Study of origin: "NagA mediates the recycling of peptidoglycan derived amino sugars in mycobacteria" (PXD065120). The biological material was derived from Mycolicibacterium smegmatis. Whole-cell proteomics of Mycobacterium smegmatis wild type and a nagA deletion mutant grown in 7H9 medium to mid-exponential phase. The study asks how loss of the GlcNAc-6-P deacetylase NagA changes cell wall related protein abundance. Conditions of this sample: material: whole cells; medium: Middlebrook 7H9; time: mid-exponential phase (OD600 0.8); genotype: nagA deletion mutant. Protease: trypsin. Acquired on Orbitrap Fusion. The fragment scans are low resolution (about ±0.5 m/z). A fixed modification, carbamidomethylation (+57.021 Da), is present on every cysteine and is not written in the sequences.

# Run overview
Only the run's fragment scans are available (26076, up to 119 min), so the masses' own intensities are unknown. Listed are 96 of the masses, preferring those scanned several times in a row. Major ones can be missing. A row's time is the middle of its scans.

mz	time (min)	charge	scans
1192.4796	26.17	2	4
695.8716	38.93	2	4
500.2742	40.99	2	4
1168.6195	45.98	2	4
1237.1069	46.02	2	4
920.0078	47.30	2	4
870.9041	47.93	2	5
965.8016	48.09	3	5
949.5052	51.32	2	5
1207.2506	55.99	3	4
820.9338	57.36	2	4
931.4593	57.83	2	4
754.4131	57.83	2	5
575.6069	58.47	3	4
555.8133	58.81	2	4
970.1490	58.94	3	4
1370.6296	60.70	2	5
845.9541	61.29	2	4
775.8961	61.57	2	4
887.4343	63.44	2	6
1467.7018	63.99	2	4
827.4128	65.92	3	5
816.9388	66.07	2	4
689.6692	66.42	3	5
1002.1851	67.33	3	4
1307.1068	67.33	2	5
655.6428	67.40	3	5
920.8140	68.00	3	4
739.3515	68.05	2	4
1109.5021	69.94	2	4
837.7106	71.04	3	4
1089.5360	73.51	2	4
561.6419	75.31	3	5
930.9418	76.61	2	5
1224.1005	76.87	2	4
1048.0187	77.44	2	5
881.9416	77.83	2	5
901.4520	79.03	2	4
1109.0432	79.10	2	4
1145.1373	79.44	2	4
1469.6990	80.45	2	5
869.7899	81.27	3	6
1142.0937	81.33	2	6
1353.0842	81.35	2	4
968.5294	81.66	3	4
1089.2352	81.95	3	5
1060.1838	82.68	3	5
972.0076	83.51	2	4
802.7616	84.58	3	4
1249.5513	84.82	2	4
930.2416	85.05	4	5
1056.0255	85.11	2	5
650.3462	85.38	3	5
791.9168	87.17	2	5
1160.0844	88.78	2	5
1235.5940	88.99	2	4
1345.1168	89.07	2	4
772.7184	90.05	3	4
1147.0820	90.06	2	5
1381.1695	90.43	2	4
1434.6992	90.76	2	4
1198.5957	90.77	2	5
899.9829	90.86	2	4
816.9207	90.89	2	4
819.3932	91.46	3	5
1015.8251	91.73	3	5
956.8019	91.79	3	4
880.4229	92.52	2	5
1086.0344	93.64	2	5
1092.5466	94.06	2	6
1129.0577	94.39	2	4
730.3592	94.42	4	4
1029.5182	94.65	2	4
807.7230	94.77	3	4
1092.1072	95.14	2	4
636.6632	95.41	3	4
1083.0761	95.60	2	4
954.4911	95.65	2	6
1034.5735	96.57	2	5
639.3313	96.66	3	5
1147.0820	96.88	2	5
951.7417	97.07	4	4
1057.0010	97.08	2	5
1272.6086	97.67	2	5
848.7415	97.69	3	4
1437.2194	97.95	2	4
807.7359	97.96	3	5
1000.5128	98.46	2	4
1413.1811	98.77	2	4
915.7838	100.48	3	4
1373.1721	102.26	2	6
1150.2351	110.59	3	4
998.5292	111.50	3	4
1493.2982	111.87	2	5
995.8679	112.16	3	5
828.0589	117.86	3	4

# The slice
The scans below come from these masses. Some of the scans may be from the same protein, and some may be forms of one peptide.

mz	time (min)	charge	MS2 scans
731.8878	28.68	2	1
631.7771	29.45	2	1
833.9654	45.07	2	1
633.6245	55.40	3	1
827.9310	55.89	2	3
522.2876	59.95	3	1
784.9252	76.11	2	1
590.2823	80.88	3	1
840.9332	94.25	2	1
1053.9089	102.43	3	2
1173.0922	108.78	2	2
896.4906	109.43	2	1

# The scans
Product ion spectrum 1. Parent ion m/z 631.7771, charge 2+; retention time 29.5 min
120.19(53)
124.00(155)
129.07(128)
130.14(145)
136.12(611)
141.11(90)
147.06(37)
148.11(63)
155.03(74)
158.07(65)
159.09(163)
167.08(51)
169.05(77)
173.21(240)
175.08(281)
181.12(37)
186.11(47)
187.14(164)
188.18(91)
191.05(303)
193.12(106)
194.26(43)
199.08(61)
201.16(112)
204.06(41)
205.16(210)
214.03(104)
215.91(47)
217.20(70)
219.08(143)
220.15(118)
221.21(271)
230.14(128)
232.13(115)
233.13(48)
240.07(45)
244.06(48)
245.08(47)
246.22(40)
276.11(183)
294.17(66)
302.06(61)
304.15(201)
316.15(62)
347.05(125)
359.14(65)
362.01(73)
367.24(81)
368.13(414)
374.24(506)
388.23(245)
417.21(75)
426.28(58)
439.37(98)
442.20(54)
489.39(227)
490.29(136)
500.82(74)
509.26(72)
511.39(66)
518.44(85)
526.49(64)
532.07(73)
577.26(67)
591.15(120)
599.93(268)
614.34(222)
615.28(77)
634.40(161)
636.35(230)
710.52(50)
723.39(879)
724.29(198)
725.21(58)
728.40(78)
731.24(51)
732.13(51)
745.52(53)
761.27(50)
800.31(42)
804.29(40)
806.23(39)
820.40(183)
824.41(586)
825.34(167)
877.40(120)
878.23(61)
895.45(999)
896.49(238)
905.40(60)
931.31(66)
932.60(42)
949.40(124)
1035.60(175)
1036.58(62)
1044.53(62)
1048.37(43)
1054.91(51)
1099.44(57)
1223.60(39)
Likeliest peptide: YGM[Oxidation]ATSFDQAR
Estimated probability: 0.99
Identified fragments: y8+ at 895.45, y6+ at 723.39, y7+ at 824.41, y3+ at 374.24, b3+ at 368.13, y1+ at 175.08, b2+ at 221.21, y8+ isotope at 896.49, y5+ at 636.35, y4+ at 489.39, y6+ isotope at 724.29, y7+ isotope at 825.34, y8-H2O+ at 877.40, a2+ at 193.12, y8-H2O++ or b4+ at 439.37, y1-NH3+ at 158.07, y8-H2O+ isotope at 878.23, y10+ at 1099.44, imm. F at 120.19, y2+ at 246.22

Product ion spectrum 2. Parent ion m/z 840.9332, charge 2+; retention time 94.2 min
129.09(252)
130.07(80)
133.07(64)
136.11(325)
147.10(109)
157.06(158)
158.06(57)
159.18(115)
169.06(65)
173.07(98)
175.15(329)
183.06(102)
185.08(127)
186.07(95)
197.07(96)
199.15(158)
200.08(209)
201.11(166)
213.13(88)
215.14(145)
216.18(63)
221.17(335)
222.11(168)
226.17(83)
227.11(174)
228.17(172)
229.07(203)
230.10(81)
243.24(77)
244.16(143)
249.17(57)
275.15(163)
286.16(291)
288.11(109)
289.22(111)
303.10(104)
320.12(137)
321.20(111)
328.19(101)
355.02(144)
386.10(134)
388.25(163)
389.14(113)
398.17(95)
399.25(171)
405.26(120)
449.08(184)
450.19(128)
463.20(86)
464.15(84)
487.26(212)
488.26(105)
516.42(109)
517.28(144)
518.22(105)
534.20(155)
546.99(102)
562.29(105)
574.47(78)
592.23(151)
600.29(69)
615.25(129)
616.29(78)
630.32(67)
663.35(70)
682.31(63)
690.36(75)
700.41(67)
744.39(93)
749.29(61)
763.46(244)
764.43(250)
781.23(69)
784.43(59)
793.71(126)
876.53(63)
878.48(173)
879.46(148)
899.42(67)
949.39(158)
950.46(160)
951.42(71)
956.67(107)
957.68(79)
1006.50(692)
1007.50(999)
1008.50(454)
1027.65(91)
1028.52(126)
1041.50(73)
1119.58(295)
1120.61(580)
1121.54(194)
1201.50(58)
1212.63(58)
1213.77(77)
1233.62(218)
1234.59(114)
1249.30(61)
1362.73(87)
Likeliest peptide: YGVELIGADFEAIQR
Estimated probability: 0.99
Identified fragments: y9+ at 1006.50, b2+ at 221.17, y1+ at 175.15, y10+ at 1119.58, y2-NH3+ at 286.16, y6+ at 763.46, y4+ at 487.26, b4+ at 449.08, y7+ at 878.48, y3-NH3+ at 399.25, y8+ at 949.39, y1-H2O+ at 157.06, b3+ at 320.12, b5+ at 562.29, y2+ at 303.10, y3-H2O+ at 398.17

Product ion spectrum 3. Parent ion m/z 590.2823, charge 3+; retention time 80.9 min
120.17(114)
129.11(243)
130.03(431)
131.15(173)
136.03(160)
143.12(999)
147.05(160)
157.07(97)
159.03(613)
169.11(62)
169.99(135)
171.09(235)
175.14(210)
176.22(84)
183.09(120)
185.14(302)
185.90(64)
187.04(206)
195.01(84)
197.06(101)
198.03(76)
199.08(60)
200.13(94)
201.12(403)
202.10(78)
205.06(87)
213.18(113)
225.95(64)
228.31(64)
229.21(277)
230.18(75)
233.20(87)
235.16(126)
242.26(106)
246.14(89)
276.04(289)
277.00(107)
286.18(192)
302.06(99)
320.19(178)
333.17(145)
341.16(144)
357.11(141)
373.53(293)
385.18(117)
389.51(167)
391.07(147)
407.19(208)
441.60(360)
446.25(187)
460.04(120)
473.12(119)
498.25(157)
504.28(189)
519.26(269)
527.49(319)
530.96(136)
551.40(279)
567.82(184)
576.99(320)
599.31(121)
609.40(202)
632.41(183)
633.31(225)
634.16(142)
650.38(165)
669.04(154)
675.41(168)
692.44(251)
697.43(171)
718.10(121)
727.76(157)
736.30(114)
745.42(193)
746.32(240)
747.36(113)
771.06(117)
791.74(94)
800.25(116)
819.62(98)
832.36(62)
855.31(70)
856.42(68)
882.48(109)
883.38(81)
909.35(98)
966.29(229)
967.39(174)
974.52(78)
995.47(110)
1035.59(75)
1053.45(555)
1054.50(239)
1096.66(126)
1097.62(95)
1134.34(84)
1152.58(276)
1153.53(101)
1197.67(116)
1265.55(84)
Likeliest peptide: IDFGALVSGYHSDMTR
Estimated probability: 0.99
Identified fragments: y9+ at 1053.45, a2+ at 201.12, y10++ at 576.99, y9++ at 527.49, y2+ at 276.04, b2+ at 229.21, y10+ at 1152.58, y6+ at 746.32, y9+ isotope at 1054.50, y11++ at 633.31, y1+ at 175.14, y3+ at 407.19, y5+ at 609.40, b5+ at 504.28, y13++ at 697.43, imm. Y at 136.03, y12++ at 669.04, b6-H2O+ at 599.31, y14++ at 771.06, imm. F at 120.17, y10+ isotope at 1153.53, y7+ at 909.35, y1-H2O+ at 157.07, y11+ at 1265.55

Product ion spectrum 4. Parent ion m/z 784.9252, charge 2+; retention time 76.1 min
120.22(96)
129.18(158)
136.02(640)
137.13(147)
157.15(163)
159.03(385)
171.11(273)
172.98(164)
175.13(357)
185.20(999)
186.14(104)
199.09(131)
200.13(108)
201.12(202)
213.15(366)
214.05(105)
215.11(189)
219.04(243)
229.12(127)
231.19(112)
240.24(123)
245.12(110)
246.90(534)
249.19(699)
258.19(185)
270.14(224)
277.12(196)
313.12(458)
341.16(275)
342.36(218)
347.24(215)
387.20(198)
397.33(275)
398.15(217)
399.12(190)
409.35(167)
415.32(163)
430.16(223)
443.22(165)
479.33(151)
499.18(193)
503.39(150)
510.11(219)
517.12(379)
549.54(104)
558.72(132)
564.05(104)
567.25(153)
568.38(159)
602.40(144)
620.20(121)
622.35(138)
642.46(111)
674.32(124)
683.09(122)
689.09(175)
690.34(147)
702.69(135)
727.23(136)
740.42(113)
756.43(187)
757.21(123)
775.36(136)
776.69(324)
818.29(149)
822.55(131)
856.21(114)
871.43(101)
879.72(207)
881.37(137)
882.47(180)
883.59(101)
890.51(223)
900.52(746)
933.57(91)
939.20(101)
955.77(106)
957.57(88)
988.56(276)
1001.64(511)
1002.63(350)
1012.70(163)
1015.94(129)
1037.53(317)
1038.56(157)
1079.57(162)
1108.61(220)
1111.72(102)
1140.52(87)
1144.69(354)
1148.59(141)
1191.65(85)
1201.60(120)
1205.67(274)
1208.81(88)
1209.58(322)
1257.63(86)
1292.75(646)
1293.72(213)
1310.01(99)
Likeliest peptide: YLSGFTGSNAALLVR
Estimated probability: 0.99
Identified fragments: y9+ at 900.52, a2+ at 249.19, y13+ at 1292.75, y10+ at 1001.64, y1+ at 175.13, y10+ isotope at 1002.63, y12+ at 1205.67, y13+ isotope at 1293.72, y3+ at 387.20, b2+ at 277.12, y7+ at 756.43, y1-H2O+ at 157.15, b5+ at 568.38, y11+ at 1148.59, y6+ at 642.46, imm. F at 120.22

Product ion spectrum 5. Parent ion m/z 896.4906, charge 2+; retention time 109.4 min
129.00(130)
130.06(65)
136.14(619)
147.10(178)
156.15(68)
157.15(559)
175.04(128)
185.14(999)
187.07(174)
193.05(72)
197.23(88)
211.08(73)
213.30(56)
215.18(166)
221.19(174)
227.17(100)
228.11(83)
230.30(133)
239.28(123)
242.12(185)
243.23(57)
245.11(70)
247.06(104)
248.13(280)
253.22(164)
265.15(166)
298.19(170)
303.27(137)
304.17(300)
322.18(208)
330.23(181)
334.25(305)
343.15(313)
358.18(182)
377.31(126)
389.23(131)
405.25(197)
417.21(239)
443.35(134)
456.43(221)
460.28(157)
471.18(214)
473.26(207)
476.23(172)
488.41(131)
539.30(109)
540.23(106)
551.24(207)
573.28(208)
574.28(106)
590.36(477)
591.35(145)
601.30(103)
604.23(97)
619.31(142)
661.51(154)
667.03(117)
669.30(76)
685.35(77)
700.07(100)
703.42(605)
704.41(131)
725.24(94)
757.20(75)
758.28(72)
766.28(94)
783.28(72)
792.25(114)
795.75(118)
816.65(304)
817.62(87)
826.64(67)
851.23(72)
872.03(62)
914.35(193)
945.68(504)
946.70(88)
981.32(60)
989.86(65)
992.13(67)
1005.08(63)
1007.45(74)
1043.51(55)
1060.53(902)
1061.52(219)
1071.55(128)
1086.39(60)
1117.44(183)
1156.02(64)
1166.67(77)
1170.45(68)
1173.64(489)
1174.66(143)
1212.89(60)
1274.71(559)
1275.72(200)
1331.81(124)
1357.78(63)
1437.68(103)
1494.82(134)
Likeliest peptide: LAIGYTLDEILNDITK
Estimated probability: 0.99
Identified fragments: b2+ at 185.14, y9+ at 1060.53, imm. Y at 136.14, y6+ at 703.42, a2+ at 157.15, y11+ at 1274.71, y8+ at 945.68, y10+ at 1173.64, y5+ at 590.36, y7+ at 816.65, y2+ at 248.13, y9+ isotope at 1061.52, y5-NH3+ at 573.28, y8++ at 473.26, y11+ isotope at 1275.72, y1+ at 147.10, y4+ at 476.23, b3+ at 298.19, y10+ isotope at 1174.66, b6+ at 619.31, y13+ at 1494.82, b10-H2O+ at 1071.55, y12+ at 1437.68, b6-H2O+ at 601.30, y8+ isotope at 946.70, y7+ isotope at 817.62, y6-H2O+ at 685.35, y9-NH3+ at 1043.51

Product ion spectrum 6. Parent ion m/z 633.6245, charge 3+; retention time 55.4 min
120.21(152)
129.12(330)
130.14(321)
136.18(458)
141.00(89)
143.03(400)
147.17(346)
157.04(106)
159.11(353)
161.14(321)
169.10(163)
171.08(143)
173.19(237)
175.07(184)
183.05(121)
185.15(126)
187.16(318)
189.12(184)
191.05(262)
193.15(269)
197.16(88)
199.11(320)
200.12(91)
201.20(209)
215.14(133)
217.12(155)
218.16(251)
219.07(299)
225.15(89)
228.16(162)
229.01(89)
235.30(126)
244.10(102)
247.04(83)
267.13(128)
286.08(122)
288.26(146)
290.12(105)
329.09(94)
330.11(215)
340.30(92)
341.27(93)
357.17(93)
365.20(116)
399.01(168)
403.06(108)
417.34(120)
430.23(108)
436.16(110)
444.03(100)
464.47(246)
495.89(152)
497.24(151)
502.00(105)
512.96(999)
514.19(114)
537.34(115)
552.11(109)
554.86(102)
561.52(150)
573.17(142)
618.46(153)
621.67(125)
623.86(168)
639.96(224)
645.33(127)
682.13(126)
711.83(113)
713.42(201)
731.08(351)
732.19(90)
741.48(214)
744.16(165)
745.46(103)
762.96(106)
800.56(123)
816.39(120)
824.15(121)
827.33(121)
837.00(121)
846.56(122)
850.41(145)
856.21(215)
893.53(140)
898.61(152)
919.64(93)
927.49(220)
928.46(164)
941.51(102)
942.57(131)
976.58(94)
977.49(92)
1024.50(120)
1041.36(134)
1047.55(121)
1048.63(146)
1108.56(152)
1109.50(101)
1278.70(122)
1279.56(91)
Likeliest peptide: STGEVM[Oxidation]GIDHDFGTAFAK
Estimated probability: 0.99
Identified fragments: y1+ at 147.17, y1-H2O+ at 129.12, a2+ at 161.14, y2+ or a3+ at 218.16, y12++ at 639.96, y16++ or y8+ at 856.21, y7+ at 741.48, y2-NH3+ at 201.20, y13++ at 713.42, b2+ at 189.12, b3-H2O+ at 228.16, y10+ at 1108.56, imm. F at 120.21, y9++ at 497.24, b2-H2O+ at 171.08, b13++ at 682.13, y12+ at 1278.70, y15++ at 827.33, y3+ at 365.20, y5+ at 537.34, y4+ at 436.16, y14++ at 762.96, y10++ at 554.86, y10+ isotope at 1109.50, b4-H2O+ at 357.17, y12+ isotope at 1279.56

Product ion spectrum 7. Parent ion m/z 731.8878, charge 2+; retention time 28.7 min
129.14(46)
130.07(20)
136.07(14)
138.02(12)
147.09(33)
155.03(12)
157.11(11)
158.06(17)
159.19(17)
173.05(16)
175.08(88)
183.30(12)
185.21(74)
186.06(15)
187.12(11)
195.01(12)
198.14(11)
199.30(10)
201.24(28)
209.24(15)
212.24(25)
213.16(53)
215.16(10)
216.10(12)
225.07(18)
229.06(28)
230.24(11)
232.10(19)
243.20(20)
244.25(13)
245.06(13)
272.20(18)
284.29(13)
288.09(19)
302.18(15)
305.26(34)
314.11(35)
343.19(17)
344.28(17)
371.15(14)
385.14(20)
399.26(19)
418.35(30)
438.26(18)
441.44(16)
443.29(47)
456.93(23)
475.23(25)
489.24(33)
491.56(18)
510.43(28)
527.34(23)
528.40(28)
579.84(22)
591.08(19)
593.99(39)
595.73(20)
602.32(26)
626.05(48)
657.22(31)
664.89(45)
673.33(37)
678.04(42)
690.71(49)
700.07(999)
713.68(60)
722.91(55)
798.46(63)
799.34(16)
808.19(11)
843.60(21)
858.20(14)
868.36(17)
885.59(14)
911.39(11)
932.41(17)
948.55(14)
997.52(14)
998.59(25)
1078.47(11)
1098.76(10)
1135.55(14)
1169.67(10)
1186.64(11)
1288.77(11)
Likeliest peptide: VLATEGTAEM[Oxidation]LRR
Estimated probability: 0.90
Identified fragments: y1+ at 175.08, a2+ at 185.21, precursor-H2O++ at 722.91, b2+ at 213.16, y11++ at 626.05, y2-NH3+ at 314.11, y8++ at 475.23

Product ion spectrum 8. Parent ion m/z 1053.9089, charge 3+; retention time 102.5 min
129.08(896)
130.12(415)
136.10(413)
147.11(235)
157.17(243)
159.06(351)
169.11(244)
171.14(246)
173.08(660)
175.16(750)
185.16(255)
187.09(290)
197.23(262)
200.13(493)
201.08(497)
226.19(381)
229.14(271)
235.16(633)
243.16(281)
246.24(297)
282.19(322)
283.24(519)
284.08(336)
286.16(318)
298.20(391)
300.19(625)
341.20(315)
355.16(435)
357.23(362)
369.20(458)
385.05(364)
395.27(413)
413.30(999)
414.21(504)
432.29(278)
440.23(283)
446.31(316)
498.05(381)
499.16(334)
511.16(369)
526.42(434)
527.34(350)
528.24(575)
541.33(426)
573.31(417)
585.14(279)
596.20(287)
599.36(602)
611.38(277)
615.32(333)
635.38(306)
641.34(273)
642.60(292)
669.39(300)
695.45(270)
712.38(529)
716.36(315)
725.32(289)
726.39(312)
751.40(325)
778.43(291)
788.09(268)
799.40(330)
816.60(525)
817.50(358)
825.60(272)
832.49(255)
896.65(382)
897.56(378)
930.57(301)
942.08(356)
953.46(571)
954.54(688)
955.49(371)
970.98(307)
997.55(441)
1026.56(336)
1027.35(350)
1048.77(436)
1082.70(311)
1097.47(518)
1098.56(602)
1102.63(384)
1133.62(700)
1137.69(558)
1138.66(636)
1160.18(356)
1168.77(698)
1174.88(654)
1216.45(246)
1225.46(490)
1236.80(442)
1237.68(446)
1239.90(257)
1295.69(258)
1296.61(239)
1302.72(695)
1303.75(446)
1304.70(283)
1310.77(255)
Likeliest peptide: GNKIDALLATLGGQTALNTAVALHENGVLER
Estimated probability: 0.90
Identified fragments: b4+ at 413.30, y1+ at 175.16, b3+ at 300.19, b6+ at 599.36, b5+ at 528.24, y8+ at 953.46, y10+ at 1137.69, b7+ at 712.38, y7+ at 816.60, y11+ at 1236.80, y5+ at 573.31, b9+ at 896.65, y7+ isotope at 817.50, b8+ at 825.60, b7-NH3+ at 695.45, y1-H2O+ at 157.17

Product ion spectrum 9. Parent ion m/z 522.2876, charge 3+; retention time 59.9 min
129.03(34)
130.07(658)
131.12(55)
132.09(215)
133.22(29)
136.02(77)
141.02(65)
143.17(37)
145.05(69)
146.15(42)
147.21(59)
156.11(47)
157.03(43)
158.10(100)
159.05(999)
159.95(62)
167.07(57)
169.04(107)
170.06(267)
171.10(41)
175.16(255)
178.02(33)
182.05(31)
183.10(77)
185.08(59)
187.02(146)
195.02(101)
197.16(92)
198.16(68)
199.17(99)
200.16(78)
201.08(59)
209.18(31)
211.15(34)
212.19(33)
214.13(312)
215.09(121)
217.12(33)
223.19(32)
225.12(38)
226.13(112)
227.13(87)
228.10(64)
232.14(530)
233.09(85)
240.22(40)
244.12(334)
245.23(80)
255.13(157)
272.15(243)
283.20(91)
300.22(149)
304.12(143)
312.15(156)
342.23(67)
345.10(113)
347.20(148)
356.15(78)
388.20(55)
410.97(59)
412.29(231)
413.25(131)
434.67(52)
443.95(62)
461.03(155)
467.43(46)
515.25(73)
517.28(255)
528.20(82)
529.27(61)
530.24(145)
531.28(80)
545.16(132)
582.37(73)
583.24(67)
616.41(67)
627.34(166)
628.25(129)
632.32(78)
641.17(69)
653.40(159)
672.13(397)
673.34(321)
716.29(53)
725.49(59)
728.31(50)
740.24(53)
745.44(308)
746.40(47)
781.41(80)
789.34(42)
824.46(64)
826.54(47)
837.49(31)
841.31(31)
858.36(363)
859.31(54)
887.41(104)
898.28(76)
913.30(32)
Likeliest peptide: GHFGEVLTAAGLPAPK
Estimated probability: 0.99
Identified fragments: y1-NH3+ at 130.07, y2+ at 244.12, y15-H2O++ at 745.44, y4+ at 412.29, b6+ at 627.34, y7+ at 653.40, y2-H2O+ at 226.13, b2+ at 195.02, y3++ at 158.10, b5+ at 528.20, y6+ at 582.37, b3+ at 342.23, y1+ at 147.21, a2+ at 167.07, b7+ at 740.24, b8+ at 841.31

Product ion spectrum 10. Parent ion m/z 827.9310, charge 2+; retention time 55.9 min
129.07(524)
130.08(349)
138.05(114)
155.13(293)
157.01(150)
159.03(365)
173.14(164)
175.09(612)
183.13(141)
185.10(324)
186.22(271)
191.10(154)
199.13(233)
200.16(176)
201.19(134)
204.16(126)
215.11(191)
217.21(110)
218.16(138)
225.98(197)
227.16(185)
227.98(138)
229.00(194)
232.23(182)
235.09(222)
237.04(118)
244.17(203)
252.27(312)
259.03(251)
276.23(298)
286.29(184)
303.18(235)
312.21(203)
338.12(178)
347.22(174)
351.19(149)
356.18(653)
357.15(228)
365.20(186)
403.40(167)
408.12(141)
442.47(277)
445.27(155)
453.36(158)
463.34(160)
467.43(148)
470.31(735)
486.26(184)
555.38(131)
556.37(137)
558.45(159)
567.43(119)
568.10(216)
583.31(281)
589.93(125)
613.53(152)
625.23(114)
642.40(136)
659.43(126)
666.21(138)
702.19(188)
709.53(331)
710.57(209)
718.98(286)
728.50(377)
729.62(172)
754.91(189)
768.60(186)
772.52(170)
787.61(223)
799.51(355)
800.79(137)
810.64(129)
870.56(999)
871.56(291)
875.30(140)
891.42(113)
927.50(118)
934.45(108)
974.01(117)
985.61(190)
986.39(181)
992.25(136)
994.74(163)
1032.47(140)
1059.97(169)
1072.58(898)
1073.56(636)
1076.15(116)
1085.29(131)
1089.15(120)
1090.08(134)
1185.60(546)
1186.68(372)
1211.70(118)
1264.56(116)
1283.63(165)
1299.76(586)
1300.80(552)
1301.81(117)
Likeliest peptide: FAHNISDAAPELLTR
Estimated probability: 0.99
Identified fragments: y8+ at 870.56, y10+ at 1072.58, b4+ at 470.31, b3+ at 356.18, y10+ isotope at 1073.56, y1+ at 175.09, y12+ at 1299.76, y12+ isotope at 1300.80, y11+ at 1185.60, y6+ at 728.50, y11+ isotope at 1186.68, y7+ at 799.51, y2+ at 276.23, y8+ isotope at 871.56, y13++ at 718.98, b5+ at 583.31, b3+ isotope at 357.15, y9+ at 985.61, b3-H2O+ at 338.12, y6+ isotope at 729.62, a2+ at 191.10, a6+ at 642.40, a5+ at 555.38, b9+ at 927.50

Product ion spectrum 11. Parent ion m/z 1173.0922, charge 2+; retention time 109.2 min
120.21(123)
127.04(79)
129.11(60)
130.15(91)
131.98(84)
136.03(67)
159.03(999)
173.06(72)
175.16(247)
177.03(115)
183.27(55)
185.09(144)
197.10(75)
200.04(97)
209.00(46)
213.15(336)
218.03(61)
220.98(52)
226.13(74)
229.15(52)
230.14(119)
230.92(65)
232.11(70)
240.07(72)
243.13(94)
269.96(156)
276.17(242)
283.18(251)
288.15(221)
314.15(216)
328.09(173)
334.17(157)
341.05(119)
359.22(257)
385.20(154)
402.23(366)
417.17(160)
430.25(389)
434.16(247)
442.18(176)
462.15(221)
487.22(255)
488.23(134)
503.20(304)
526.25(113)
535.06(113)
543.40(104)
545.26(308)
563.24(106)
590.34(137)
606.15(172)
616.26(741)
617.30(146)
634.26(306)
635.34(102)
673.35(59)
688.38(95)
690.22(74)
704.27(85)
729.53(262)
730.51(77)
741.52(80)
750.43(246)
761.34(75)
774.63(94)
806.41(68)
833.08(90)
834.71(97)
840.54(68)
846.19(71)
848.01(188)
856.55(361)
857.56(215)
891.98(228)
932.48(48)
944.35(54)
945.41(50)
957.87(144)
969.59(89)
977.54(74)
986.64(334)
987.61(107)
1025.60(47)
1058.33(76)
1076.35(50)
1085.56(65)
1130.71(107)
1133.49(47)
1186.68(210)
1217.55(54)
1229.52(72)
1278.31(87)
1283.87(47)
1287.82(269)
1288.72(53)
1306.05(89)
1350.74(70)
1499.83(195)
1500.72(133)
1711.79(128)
Likeliest peptide: AGFWTAPDPDTTVEQLLTNLR
Estimated probability: 0.99
Identified fragments: imm. W at 159.03, y5+ or b6-H2O+ at 616.26, y3+ at 402.23, y15++ at 856.55, y8+ at 986.64, b5-H2O+ at 545.26, b6+ at 634.26, y4+ at 503.20, y11+ at 1287.82, y6+ at 729.53, a4+ at 434.16, y1+ at 175.16, y13++ at 750.43, b3+ at 276.17, y16++ at 891.98, b4+ at 462.15, y2+ at 288.15, y10+ at 1186.68, y13+ at 1499.83, y3-NH3+ at 385.20, y13+ isotope at 1500.72, y15+ or b16-H2O+ at 1711.79, imm. F at 120.21, y8+ isotope at 987.61, b5+ at 563.24, b6+ isotope at 635.34, y8-NH3+ at 969.59, y6+ isotope at 730.51, b10+ at 1058.33, b8+ at 846.19, y7-NH3+ at 840.54, y9+ at 1085.56, b2+ at 129.11, y11+ isotope at 1288.72

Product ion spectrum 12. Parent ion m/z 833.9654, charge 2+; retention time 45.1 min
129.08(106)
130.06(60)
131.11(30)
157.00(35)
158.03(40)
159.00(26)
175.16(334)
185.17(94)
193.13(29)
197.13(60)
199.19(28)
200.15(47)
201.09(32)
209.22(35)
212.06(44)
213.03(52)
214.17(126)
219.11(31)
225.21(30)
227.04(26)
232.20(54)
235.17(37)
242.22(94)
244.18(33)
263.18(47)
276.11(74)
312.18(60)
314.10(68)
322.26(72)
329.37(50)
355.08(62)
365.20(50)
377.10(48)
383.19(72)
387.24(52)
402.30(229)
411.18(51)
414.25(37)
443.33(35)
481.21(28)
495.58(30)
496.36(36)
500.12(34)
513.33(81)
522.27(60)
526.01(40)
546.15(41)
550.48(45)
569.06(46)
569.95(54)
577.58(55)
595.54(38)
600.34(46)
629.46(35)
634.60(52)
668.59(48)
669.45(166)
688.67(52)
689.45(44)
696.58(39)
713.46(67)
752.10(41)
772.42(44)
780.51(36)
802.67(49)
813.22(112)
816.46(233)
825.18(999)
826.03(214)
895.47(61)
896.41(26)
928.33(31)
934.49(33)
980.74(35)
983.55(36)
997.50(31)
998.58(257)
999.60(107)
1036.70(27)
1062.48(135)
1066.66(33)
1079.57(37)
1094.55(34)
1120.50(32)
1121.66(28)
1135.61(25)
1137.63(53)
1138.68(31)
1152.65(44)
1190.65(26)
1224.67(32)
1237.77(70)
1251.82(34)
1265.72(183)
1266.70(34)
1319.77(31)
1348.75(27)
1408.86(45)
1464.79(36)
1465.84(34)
Likeliest peptide: QISALRPELAGEAGVR
Estimated probability: 0.99
Identified fragments: precursor-H2O++ at 825.18, y1+ at 175.16, y10+ at 998.58, y4+ at 402.30, b12+ at 1265.72, b6+ at 669.45, a2+ at 214.17, y10+ isotope at 999.60, b2+ at 242.22, b5+ at 513.33, b4-NH3+ at 383.19, a12+ at 1237.77, y14++ at 713.46, b8+ at 895.47, b3-NH3+ at 312.18, y11-NH3+ at 1137.63, y14-NH3+ at 1408.86, y8+ at 772.42, b10+ at 1079.57, b5-NH3+ at 496.36, b12+ isotope at 1266.70, b13-NH3+ at 1319.77, y11-NH3+ isotope at 1138.68, b2-NH3+ at 225.21, b8+ isotope at 896.41

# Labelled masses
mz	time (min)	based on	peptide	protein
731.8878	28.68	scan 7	VLATEGTAEM[Oxidation]LRR	carB
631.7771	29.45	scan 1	YGM[Oxidation]ATSFDQAR	carB
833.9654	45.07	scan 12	QISALRPELAGEAGVR	carB
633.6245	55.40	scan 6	STGEVM[Oxidation]GIDHDFGTAFAK	carB
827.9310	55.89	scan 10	FAHNISDAAPELLTR	pepQ
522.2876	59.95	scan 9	GHFGEVLTAAGLPAPK	carB
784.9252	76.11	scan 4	YLSGFTGSNAALLVR	pepQ
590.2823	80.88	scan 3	IDFGALVSGYHSDMTR	pepQ
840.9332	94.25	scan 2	YGVELIGADFEAIQR	carB
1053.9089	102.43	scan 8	GNKIDALLATLGGQTALNTAVALHENGVLER	carB
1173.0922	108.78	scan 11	AGFWTAPDPDTTVEQLLTNLR	carB
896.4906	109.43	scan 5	LAIGYTLDEILNDITK	carB

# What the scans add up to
- Scans 1, 2, 5, 6, 7, 8, 9, 11 and 12: 9 peptides of Carbamoyl phosphate synthase large chain (carB, A0QWS5). These scans cover residues 85-130, 331-346, 411-431, 501-516, 690-716, 942-959 and 1000-1012 of its 1115 residues.
- Scans 3, 4 and 10: 3 peptides of Cytoplasmic peptidase PepQ (pepQ, I7FL25). These scans cover residues 32-46, 219-234 and 356-370 of its 378 residues.